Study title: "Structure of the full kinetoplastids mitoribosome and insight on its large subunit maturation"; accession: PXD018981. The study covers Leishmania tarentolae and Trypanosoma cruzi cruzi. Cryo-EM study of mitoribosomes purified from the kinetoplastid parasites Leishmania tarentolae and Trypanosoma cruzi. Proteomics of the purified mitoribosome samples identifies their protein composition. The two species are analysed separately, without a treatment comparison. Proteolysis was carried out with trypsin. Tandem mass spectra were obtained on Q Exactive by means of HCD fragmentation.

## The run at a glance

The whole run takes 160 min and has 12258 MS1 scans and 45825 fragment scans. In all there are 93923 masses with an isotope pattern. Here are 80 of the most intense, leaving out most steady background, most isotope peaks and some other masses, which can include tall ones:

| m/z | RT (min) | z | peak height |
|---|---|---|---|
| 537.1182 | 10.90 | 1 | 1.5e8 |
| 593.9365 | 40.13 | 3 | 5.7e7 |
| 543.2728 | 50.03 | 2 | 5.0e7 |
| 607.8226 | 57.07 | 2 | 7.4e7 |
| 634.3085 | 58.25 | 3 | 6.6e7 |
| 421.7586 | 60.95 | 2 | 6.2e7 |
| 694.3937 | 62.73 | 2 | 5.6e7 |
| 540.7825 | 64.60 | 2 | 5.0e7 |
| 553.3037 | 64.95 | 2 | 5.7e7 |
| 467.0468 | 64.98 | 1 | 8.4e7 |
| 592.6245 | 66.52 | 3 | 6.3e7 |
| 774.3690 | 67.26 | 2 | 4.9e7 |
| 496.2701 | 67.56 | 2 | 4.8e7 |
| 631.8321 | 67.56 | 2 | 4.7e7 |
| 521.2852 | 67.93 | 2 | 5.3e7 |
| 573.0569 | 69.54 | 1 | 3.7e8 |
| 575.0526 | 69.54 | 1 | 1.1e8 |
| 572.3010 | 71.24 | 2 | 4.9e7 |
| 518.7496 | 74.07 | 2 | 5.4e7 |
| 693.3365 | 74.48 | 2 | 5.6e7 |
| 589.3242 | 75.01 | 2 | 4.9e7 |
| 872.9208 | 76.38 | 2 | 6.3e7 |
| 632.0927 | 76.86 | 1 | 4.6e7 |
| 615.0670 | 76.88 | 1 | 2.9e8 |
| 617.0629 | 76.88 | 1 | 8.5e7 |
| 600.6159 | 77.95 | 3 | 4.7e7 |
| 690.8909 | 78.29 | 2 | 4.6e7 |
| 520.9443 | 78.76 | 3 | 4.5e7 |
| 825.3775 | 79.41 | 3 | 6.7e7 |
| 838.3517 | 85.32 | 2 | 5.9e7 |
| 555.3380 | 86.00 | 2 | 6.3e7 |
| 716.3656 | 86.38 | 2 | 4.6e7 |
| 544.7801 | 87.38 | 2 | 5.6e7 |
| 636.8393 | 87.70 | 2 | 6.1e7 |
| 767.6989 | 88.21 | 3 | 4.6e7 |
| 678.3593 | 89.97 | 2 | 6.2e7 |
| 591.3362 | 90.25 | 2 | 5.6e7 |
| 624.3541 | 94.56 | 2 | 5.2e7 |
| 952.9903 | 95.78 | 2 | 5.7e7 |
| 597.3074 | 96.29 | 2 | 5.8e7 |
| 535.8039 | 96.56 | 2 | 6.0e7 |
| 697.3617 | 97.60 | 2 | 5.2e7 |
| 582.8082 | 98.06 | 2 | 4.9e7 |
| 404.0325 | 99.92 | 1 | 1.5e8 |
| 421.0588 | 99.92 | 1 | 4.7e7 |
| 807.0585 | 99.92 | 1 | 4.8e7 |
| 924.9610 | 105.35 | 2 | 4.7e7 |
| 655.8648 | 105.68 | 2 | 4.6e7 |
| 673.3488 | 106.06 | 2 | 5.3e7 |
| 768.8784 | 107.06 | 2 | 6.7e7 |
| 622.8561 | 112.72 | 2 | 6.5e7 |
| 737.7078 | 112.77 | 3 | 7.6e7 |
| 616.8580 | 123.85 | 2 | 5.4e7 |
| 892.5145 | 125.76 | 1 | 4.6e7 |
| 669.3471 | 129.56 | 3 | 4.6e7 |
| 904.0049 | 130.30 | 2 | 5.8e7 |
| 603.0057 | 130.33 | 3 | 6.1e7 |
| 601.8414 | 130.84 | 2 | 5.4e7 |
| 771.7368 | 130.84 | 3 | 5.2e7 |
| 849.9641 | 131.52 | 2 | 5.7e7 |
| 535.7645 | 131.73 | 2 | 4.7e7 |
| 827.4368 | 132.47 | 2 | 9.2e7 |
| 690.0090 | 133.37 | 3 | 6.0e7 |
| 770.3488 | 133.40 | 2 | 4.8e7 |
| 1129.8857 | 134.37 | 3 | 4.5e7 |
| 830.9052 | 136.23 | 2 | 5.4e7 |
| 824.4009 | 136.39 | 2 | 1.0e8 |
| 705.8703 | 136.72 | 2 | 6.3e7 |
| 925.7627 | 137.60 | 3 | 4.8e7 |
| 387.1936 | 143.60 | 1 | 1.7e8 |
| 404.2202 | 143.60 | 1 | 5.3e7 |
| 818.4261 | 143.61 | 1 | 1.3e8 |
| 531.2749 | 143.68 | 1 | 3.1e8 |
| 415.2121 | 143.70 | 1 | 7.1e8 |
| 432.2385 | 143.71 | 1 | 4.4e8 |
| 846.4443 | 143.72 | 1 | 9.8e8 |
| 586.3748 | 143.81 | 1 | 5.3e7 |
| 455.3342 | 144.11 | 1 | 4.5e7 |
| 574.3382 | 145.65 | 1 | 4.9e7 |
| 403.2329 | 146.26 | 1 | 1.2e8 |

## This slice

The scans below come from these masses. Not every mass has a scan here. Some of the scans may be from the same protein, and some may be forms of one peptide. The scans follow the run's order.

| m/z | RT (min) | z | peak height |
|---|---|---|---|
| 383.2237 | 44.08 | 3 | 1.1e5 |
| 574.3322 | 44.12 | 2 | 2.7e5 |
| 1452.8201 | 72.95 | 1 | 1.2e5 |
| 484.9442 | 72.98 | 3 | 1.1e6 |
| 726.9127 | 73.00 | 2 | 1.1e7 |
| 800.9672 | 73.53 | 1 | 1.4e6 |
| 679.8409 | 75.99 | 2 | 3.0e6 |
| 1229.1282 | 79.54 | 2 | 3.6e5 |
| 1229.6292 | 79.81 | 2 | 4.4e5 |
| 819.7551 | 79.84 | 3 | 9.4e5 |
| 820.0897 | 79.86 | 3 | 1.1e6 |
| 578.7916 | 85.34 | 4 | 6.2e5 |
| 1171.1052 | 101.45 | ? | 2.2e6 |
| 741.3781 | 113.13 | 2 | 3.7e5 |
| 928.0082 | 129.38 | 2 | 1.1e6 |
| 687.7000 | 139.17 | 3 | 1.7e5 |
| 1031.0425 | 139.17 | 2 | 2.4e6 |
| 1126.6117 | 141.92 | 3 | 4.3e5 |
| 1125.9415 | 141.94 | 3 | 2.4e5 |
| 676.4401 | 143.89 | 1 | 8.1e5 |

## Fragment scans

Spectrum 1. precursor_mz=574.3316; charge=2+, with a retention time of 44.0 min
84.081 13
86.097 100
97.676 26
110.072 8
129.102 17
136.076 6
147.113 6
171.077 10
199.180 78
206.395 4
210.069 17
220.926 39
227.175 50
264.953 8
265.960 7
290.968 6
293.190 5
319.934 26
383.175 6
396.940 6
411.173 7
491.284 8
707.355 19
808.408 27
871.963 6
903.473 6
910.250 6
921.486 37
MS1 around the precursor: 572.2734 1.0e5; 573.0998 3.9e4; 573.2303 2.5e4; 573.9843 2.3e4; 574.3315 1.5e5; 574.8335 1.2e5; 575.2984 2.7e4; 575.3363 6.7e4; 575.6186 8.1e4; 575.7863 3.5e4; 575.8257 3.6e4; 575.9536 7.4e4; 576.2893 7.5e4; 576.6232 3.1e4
Explained peaks: 84.081 Imm-K-NH3 | 86.097 Imm-L/I | 129.102 y1-H2O | 147.113 y1 | 199.180 a2 | 227.175 b2 | 491.284 y4 | 707.355 y6 | 808.408 y7 | 903.473 y8-H2O | 921.486 y8
Suggested sequence: LLLTSETKDK
Probability correct: 99%

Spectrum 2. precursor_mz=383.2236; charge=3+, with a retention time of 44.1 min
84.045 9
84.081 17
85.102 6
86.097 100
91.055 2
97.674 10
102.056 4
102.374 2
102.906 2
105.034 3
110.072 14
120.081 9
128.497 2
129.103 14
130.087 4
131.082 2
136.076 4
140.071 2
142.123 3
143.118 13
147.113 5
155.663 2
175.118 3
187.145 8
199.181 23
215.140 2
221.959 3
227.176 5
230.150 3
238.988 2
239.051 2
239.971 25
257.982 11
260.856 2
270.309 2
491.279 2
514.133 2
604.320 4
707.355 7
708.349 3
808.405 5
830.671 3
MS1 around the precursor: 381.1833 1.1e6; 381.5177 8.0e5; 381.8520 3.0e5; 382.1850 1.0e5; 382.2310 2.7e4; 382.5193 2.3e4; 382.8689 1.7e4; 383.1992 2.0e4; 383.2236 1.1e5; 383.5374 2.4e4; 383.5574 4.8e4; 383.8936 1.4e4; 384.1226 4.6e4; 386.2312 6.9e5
The same neutral mass as scan 1, in a different charge state and at about the same time. Shared peaks include that scan's b2, y1, y4, y6 and y7.
Explained peaks: 84.045 Imm-E-H2O | 84.081 Imm-K-NH3 | 86.097 Imm-L/I | 102.056 Imm-E | 129.103 y1-H2O | 130.087 y1-NH3 | 147.113 y1 | 187.145 int. LT-CO | 199.181 a2 | 215.140 int. LT | 227.176 b2 | 230.150 int. TK | 491.279 y4 | 707.355 y6 | 808.405 y7
Suggested sequence: LLLTSETKDK
Probability correct: 98%

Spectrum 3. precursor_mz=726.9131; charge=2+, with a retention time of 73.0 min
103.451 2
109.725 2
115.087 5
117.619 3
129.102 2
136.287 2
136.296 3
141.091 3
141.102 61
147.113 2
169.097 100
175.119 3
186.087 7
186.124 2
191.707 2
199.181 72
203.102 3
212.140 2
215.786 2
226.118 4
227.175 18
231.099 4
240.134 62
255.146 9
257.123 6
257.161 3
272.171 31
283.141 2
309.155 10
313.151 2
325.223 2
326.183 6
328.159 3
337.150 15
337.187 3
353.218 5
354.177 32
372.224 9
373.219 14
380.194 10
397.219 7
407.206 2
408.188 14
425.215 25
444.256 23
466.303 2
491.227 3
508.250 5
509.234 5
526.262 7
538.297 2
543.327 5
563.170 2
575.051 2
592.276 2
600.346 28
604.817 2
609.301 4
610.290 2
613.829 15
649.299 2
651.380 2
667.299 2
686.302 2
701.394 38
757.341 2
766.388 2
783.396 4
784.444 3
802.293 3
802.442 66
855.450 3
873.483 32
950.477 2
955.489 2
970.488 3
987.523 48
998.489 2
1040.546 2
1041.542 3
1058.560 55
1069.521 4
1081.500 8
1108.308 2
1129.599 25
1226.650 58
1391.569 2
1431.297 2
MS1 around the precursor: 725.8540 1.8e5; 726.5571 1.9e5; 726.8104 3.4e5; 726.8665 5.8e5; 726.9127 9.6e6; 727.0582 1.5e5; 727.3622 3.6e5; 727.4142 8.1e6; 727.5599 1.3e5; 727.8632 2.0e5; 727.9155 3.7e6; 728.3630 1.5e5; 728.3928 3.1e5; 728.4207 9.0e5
Explained peaks: 141.102 int. PA-CO | 169.097 int. PA | 175.119 y1 | 186.087 int. AN | 199.181 a2 | 203.102 int. TT | 227.175 b2 | 240.134 int. PAA | 255.146 y2-NH3 | 257.123 int. AAN | 272.171 y2 | 328.159 int. AANA | 353.218 int. IPAA | 354.177 int. PAAN | 373.219 y3 | 425.215 int. PAANA | 444.256 y4 | 466.303 b5 | 526.262 int. PAANAT | 543.327 y5 | 600.346 y6 | 613.829 y13²⁺ | 651.380 b7 | 701.394 y7 | 802.442 y8 | 873.483 y9 | 970.488 y10-NH3 | 987.523 y10 | 1040.546 y11-H2O | 1041.542 y11-NH3 | 1058.560 y11 | 1129.599 y12 | 1226.650 y13
Suggested sequence: LIPAANATTGVATPR
Probability correct: 99%

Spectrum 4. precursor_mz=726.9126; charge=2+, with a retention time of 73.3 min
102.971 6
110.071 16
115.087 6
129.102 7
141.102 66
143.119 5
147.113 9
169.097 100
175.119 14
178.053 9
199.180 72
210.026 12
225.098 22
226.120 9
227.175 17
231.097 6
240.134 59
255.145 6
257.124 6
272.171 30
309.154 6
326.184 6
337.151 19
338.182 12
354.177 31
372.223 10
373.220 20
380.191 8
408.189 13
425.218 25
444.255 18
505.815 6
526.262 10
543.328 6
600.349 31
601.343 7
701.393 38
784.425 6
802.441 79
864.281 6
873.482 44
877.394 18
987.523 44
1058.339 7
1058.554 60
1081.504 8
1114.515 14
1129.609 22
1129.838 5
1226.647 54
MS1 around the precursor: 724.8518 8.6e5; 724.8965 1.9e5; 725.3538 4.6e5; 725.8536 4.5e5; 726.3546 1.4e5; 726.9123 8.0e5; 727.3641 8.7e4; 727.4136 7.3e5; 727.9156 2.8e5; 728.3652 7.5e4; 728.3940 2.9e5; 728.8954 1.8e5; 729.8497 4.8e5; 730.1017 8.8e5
Same precursor as scan 3 and at about the same time. Shared peaks include that scan's y6, y7, y8, y9, y10, y11, y12 and y13.
Explained peaks: 141.102 int. PA-CO | 169.097 int. PA | 175.119 y1 | 199.180 a2 | 227.175 b2 | 240.134 int. PAA | 255.145 y2-NH3 | 257.124 int. AAN | 272.171 y2 | 354.177 int. PAAN | 373.220 y3 | 444.255 y4 | 526.262 int. PAANAT | 543.328 y5 | 600.349 y6 | 701.393 y7 | 784.425 y8-H2O | 802.441 y8 | 873.482 y9 | 987.523 y10 | 1058.554 y11 | 1129.609 y12 | 1226.647 y13
Suggested sequence: LIPAANATTGVATPR
Probability correct: 99%

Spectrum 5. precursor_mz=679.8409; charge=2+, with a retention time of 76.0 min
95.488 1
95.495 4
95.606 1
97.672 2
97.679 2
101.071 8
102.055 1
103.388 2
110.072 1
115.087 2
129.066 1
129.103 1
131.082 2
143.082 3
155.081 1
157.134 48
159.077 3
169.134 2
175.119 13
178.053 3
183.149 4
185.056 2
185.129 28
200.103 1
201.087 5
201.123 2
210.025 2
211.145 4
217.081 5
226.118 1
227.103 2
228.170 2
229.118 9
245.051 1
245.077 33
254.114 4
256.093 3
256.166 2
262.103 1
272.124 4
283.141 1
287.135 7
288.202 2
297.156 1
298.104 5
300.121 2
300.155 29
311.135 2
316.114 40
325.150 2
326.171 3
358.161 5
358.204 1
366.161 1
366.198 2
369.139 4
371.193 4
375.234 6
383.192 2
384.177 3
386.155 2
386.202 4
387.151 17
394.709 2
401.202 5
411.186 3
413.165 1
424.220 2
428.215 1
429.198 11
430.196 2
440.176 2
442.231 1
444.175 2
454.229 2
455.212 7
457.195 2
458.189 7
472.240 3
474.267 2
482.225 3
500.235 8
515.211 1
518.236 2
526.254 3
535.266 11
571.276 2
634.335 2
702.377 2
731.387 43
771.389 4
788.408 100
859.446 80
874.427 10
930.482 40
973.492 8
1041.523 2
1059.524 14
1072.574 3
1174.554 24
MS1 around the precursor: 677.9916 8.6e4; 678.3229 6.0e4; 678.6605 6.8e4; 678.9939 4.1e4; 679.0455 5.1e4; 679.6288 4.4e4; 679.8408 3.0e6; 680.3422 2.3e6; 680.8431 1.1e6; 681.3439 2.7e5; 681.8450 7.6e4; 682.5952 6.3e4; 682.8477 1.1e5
Explained peaks: 101.071 int. AG-CO | 102.055 Imm-E | 115.087 int. AA-CO | 129.066 int. AG | 143.082 int. AA | 155.081 int. GP | 157.134 a2 | 175.119 y1 | 185.129 b2 | 200.103 int. AAG | 201.087 int. EA | 201.123 int. SI | 217.081 int. DE-CO | 226.118 int. AGP | 229.118 int. LD | 245.077 int. DE | 254.114 int. EAA-H2O | 272.124 int. EAA | 288.202 y2 | 297.156 int. AAGP | 298.104 int. DEA-H2O | 300.155 b3 | 316.114 int. DEA | 358.161 int. LDE | 366.198 y6²⁺ | 375.234 y3 | 387.151 int. DEAA | 394.709 y7²⁺ | 401.202 a4 | 411.186 b4-H2O | 429.198 b4 | 472.240 a5 | 482.225 b5-H2O | 500.235 b5 | 518.236 y4-NH3 | 535.266 y4 | 571.276 b6 | 634.335 y5 | 731.387 y6 | 771.389 y7-NH3 | 788.408 y7 | 859.446 y8 | 930.482 y9 | 1041.523 y10-H2O | 1059.524 y10 | 1174.554 y11
Suggested sequence: ALDEAAGPVC[+57.0215]SIR
Probability correct: 99%
Further peaks fit a co-eluting peptide: SAQVVGDVEAVER, charge 2, m/z 679.85; its peaks: 159.077 b2 | 287.135 b3 | 386.202 b4 | 474.267 y4 | 702.377 y6 | 874.427 y8 | 973.492 y9

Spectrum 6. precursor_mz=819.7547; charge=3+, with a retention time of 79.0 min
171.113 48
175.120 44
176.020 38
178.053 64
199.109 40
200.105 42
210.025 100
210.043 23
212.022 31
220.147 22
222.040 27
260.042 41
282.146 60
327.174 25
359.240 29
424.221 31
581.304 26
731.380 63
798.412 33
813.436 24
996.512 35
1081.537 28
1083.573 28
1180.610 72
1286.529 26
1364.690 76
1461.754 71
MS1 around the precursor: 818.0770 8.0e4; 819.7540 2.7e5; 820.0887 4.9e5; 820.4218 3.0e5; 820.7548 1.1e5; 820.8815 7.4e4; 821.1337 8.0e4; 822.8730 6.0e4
Explained peaks: 171.113 int. PT-CO | 175.120 y1 | 199.109 int. PT | 200.105 b2 | 282.146 int. PPS | 359.240 y3 | 424.221 b4-NH3 | 581.304 b6-H2O | 731.380 y13²⁺ | 798.412 b8 | 996.512 b10 | 1083.573 y9 | 1180.610 y10 | 1364.690 y12 | 1461.754 y13
Suggested sequence: QALQSAAQPTPPSPPQQQQDLAR
Probability correct: 90%

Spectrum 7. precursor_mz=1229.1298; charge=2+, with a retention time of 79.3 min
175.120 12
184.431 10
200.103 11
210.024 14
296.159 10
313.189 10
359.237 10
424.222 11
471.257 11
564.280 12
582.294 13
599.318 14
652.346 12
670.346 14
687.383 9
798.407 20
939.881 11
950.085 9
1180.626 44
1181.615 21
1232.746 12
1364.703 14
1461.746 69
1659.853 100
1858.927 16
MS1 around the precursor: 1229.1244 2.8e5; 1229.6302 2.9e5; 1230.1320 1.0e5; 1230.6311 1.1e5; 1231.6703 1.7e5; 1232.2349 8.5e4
The same neutral mass as scan 6, in a different charge state and at about the same time. The peaks in common include that scan's b2, b8, y1, y3, y10, y12 and y13.
Explained peaks: 175.120 y1 | 200.103 b2 | 296.159 b3-NH3 | 313.189 b3 | 359.237 y3 | 424.222 b4-NH3 | 582.294 b6-NH3 | 599.318 b6 | 652.346 b7-H2O | 670.346 b7 | 798.407 b8 | 1180.626 y10 | 1364.703 y12 | 1461.746 y13 | 1659.853 y15 | 1858.927 y17
Suggested sequence: QALQSAAQPTPPSPPQQQQDLAR
Probability correct: 90%

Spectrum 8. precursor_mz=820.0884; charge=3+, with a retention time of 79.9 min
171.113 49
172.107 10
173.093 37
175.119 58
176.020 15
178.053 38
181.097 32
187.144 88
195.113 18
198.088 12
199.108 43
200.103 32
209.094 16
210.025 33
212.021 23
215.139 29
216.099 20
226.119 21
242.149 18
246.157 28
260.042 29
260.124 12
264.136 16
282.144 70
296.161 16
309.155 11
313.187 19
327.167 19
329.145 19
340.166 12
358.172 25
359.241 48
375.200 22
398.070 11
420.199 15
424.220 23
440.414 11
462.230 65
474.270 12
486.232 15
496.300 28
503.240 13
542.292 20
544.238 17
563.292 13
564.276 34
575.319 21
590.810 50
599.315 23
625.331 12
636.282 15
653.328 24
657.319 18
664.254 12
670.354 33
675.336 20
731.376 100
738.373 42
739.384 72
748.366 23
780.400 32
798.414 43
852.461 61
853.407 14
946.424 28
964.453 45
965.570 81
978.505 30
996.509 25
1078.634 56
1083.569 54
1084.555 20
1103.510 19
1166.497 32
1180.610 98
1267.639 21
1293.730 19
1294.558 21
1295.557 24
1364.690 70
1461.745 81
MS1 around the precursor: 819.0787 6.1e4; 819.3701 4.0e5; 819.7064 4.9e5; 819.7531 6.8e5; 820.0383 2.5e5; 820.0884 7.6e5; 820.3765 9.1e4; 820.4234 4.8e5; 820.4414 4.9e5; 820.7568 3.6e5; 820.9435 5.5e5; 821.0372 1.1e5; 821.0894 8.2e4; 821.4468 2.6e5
Explained peaks: 172.107 a2 | 175.119 y1 | 200.103 b2 | 246.157 y2 | 264.136 int. PPS-H2O | 282.144 int. PPS | 296.161 b3-NH3 | 309.155 int. QPT-H2O | 313.187 b3 | 327.167 int. QPT | 358.172 int. QSAA | 359.241 y3 | 424.220 b4-NH3 | 474.270 y4 | 590.810 y10²⁺ | 599.315 b6 | 653.328 b7-NH3 | 670.354 b7 | 731.376 y13²⁺ | 780.400 b8-H2O | 798.414 b8 | 978.505 b10-H2O | 996.509 b10 | 1180.610 y10 | 1267.639 y11 | 1364.690 y12 | 1461.745 y13
Suggested sequence: QALQSAAQPTPPSPPQQQQDLAR at M+1
Probability correct: 99%

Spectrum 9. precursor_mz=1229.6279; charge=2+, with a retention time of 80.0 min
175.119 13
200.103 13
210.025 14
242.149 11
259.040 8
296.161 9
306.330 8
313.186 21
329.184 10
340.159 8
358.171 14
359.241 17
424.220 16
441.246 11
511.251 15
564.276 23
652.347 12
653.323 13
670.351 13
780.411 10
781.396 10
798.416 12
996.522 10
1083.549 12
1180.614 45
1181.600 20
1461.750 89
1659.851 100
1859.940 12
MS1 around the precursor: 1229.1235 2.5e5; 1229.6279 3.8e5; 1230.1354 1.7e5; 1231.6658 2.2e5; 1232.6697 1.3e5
Explained peaks: 175.119 y1 | 200.103 b2 | 242.149 int. LQ | 296.161 b3-NH3 | 313.186 b3 | 329.184 int. LQS | 358.171 int. QSAA | 359.241 y3 | 424.220 b4-NH3 | 441.246 b4 | 511.251 b5-NH3 | 652.347 b7-H2O | 653.323 b7-NH3 | 670.351 b7 | 780.411 b8-H2O | 781.396 b8-NH3 | 798.416 b8 | 996.522 b10 | 1083.549 y9 | 1180.614 y10 | 1461.750 y13 | 1659.851 y15
Suggested sequence: QALQSAAQPTPPSPPQQQQDLAR at M+1
Probability correct: 90%

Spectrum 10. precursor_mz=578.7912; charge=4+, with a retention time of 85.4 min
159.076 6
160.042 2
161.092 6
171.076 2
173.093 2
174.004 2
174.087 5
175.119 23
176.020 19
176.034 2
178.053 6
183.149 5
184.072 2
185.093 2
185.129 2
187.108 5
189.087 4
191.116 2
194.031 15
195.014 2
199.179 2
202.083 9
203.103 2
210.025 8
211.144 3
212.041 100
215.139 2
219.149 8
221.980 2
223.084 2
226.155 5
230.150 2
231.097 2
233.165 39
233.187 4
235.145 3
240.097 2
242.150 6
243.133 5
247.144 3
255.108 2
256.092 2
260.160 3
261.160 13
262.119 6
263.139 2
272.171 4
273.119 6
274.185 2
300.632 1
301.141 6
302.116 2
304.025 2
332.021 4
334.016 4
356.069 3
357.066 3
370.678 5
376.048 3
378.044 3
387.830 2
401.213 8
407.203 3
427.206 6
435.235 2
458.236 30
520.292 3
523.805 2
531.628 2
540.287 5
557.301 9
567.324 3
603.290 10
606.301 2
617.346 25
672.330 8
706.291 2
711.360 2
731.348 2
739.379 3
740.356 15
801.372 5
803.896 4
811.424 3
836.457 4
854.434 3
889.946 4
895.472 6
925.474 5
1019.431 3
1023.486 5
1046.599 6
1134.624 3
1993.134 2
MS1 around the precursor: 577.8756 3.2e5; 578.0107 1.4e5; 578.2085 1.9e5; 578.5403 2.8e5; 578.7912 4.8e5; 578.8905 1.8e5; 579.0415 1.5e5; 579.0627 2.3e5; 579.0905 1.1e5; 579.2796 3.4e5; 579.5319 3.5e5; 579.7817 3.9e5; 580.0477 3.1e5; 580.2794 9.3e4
Explained peaks: 175.119 y1 | 233.165 a2 | 261.160 b2 | 273.119 y2-NH3 | 427.206 y3 | 540.287 y4 | 739.379 y13²⁺ | 740.356 y6 | 803.896 y14²⁺ | 854.434 y15²⁺ | 889.946 y16²⁺ | 925.474 y17²⁺ | 1023.486 y9
Suggested sequence: LFNSAATEQGLRPADAELHDR at M+1
Probability correct: 98%

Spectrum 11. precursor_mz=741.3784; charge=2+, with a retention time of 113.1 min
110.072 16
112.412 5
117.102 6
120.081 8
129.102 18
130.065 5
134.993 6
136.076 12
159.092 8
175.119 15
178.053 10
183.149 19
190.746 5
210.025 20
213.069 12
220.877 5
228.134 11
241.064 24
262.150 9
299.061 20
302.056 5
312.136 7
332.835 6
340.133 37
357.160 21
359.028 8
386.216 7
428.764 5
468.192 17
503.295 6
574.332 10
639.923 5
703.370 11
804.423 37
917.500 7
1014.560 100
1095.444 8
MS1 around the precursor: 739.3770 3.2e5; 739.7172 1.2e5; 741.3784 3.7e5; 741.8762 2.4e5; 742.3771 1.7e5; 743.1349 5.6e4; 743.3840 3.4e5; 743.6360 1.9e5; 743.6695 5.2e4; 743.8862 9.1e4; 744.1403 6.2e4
Explained peaks: 175.119 y1 | 213.069 a2 | 228.134 int. VQ | 241.064 b2 | 262.150 y2 | 312.136 a3 | 340.133 b3 | 468.192 b4 | 503.295 y4 | 574.332 y5 | 703.370 y6 | 804.423 y7 | 917.500 y8 | 1014.560 y9
Suggested sequence: C[+39.9949]PVQPITEAQLSR
Probability correct: 75%

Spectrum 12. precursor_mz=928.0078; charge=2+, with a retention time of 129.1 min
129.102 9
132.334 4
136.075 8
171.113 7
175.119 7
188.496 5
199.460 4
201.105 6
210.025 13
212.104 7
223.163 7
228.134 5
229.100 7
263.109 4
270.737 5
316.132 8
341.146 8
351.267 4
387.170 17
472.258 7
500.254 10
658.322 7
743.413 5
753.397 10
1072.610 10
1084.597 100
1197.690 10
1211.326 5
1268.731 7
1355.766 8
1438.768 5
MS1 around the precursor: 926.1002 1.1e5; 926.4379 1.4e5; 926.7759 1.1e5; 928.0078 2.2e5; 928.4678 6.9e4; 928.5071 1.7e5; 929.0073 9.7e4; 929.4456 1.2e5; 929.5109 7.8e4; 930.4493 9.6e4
Explained peaks: 171.113 b2 | 175.119 y1 | 201.105 int. PM-CO | 229.100 int. PM | 316.132 int. PMS | 387.170 int. PMSA | 472.258 a5 | 500.254 b5 | 658.322 b7 | 753.397 b8-H2O | 1084.597 y10 | 1197.690 y11 | 1268.731 y12 | 1355.766 y13
Suggested sequence: GLTPMSALPPESVTLSVR
Probability correct: 90%

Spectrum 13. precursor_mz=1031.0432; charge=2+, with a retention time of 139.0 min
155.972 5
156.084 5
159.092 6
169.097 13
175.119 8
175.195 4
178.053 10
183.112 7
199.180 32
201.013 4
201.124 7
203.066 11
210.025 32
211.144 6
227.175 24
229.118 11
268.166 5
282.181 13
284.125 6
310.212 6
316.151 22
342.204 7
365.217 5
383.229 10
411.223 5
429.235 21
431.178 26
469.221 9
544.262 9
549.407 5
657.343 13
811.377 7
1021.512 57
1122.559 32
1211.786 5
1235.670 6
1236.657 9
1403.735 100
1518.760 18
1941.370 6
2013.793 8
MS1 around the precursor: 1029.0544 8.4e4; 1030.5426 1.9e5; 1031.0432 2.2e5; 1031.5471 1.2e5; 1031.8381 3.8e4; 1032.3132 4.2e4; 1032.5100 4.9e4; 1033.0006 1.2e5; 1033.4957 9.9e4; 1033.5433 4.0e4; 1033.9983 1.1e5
Explained peaks: 169.097 int. PA | 175.119 y1 | 183.112 int. LS-H2O | 199.180 a2 | 201.124 int. LS | 203.066 int. SD | 211.144 int. PI | 227.175 b2 | 229.118 int. DL | 282.181 int. PAL | 284.125 int. DPA | 316.151 int. LSD | 383.229 int. PALT | 411.223 b4-H2O | 429.235 b4 | 431.178 int. SDLD | 469.221 y3 | 657.343 b6 | 811.377 y6 | 1021.512 y8 | 1122.559 y9 | 1403.735 y12 | 1518.760 y13
Suggested sequence: LLSDLDPALTPILNDMYR at M+1
Probability correct: 99%

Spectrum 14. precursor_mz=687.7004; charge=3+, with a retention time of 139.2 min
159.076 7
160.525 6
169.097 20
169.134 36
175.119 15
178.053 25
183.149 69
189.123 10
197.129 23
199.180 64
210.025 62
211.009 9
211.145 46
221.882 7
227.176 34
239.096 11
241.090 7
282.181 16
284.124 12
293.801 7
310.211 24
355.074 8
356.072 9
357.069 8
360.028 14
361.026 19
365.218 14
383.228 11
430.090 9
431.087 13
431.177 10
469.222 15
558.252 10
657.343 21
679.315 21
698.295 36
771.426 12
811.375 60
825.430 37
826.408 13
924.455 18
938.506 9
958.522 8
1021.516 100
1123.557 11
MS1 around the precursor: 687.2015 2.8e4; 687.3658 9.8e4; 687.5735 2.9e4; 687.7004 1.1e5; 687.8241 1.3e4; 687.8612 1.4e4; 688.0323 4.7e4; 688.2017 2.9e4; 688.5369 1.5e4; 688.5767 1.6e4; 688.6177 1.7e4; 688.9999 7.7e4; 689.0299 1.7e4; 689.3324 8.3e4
Explained peaks: 169.097 int. PA | 175.119 y1 | 183.149 int. PI-CO | 199.180 a2 | 211.145 int. PI | 227.176 b2 | 282.181 int. PAL | 284.124 int. DPA | 383.228 int. PALT | 431.177 int. SDLD | 469.222 y3 | 657.343 b6 | 698.295 y5 | 811.375 y6 | 825.430 b8 | 924.455 y7 | 938.506 b9 | 1021.516 y8
Suggested sequence: LLSDLDPALTPILNDMYR at M+1
Probability correct: 99%

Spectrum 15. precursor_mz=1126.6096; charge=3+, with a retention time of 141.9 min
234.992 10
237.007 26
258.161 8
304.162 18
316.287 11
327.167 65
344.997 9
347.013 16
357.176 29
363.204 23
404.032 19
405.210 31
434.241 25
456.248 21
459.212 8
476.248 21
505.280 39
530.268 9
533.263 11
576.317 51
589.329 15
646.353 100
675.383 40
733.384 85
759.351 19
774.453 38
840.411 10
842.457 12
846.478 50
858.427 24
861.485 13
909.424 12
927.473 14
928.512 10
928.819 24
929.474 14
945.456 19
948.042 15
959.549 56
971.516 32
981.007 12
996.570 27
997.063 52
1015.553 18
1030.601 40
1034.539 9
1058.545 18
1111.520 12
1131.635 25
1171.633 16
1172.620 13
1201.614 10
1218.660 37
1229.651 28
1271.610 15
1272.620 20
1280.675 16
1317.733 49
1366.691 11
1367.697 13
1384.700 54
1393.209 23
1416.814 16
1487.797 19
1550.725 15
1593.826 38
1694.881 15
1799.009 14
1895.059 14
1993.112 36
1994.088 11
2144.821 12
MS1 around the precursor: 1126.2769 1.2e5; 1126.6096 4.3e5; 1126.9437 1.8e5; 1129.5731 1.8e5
Explained peaks: 304.162 y2 | 327.167 int. PSAA | 357.176 b4 | 363.204 int. PPPA | 405.210 y3 | 434.241 int. PPPAA | 456.248 b5 | 459.212 y4-NH3 | 476.248 y4 | 505.280 int. PPPAAA | 589.329 y5 | 646.353 y6 | 733.384 y7 | 759.351 b8 | 840.411 b9-H2O | 842.457 y18-NH3²⁺ | 846.478 y8 | 858.427 b9 | 945.456 b10 | 948.042 y20²⁺ | 959.549 y9 | 996.570 y21²⁺ | 997.063 y21²⁺ 13C | 1030.601 y10 | 1111.520 b12-H2O | 1131.635 y11 | 1218.660 y12 | 1271.610 b14 | 1272.620 b14 13C | 1317.733 y13 | 1366.691 b15-H2O | 1367.697 b15-H2O 13C | 1384.700 b15 | 1416.814 y14 | 1895.059 y20
Suggested sequence: VDAAVSTDVSPSAALPPPAAAAVVSTALLSGLATER at M+2
Probability correct: 99%

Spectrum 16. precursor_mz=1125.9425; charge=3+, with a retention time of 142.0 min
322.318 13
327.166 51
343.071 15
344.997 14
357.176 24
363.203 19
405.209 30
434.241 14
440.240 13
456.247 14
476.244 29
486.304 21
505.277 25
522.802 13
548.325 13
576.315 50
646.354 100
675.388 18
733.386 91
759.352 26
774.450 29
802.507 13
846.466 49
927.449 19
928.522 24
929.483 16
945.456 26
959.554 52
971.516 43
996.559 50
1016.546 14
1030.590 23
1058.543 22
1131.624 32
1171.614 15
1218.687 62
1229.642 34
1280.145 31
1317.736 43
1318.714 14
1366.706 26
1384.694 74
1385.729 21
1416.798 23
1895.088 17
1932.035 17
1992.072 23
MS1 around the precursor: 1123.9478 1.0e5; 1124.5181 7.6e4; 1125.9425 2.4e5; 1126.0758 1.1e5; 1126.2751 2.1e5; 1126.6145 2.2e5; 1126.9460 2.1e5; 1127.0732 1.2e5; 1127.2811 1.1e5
Explained peaks: 327.166 int. PSAA | 357.176 b4 | 363.203 int. PPPA | 405.209 y3 | 434.241 int. PPPAA | 456.247 b5 | 476.244 y4 | 505.277 int. PPPAAA | 646.354 y6 | 733.386 y7 | 759.352 b8 | 846.466 y8 | 927.449 b10-H2O | 945.456 b10 | 959.554 y9 | 996.559 y21²⁺ | 1030.590 y10 | 1131.624 y11 | 1218.687 y12 | 1317.736 y13 | 1366.706 b15-H2O | 1384.694 b15 | 1416.798 y14 | 1895.088 y20
Suggested sequence: VDAAVSTDVSPSAALPPPAAAAVVSTALLSGLATER
Probability correct: 90%

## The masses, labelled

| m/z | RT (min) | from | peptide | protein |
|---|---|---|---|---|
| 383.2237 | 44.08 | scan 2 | LLLTSETKDK | Uncharacterized protein (A0A640KCT2) |
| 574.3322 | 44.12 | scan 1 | LLLTSETKDK | Uncharacterized protein (A0A640KCT2) |
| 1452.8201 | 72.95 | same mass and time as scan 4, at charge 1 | LIPAANATTGVATPR | Uncharacterized protein (A0A640KCT2) |
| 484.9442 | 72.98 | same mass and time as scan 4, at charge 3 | LIPAANATTGVATPR | Uncharacterized protein (A0A640KCT2) |
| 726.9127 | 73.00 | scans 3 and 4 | LIPAANATTGVATPR | Uncharacterized protein (A0A640KCT2) |
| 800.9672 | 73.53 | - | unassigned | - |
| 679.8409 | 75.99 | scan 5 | ALDEAAGPVC[+57.0215]SIR | Uncharacterized protein (A0A640KCT2) |
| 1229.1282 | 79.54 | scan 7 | QALQSAAQPTPPSPPQQQQDLAR | Uncharacterized protein (A0A640KCT2) |
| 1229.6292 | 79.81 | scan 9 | QALQSAAQPTPPSPPQQQQDLAR at M+1 | Uncharacterized protein (A0A640KCT2) |
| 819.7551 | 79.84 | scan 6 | QALQSAAQPTPPSPPQQQQDLAR | Uncharacterized protein (A0A640KCT2) |
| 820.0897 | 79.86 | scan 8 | QALQSAAQPTPPSPPQQQQDLAR at M+1 | Uncharacterized protein (A0A640KCT2) |
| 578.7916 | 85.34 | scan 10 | LFNSAATEQGLRPADAELHDR at M+1 | Uncharacterized protein (A0A640KCT2) |
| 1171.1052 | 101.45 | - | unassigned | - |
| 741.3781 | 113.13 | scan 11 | C[+39.9949]PVQPITEAQLSR (uncertain) | Uncharacterized protein (A0A640KCT2), if the peptide is right |
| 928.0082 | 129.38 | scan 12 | GLTPMSALPPESVTLSVR | Uncharacterized protein (A0A640KCT2) |
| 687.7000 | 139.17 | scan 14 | LLSDLDPALTPILNDMYR at M+1 | Uncharacterized protein (A0A640KCT2) |
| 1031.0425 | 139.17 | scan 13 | LLSDLDPALTPILNDMYR at M+1 | Uncharacterized protein (A0A640KCT2) |
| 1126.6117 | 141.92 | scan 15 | VDAAVSTDVSPSAALPPPAAAAVVSTALLSGLATER at M+2 | Uncharacterized protein (A0A640KCT2) |
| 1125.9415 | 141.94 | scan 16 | VDAAVSTDVSPSAALPPPAAAAVVSTALLSGLATER | Uncharacterized protein (A0A640KCT2) |
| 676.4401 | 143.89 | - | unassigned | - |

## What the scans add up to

- Scans 1, 2, 3, 4, 5, 6, 7, 8, 9, 10, 12, 13, 14, 15 and 16: 8 peptides of Uncharacterized protein (LtaPh_0304900, A0A640KCT2). These scans cover residues 1535-1552, 1628-1684, 1707-1716, 1758-1772, 1804-1844 and 1891-1903 of its 2162 residues. Scan 11 may belong here too.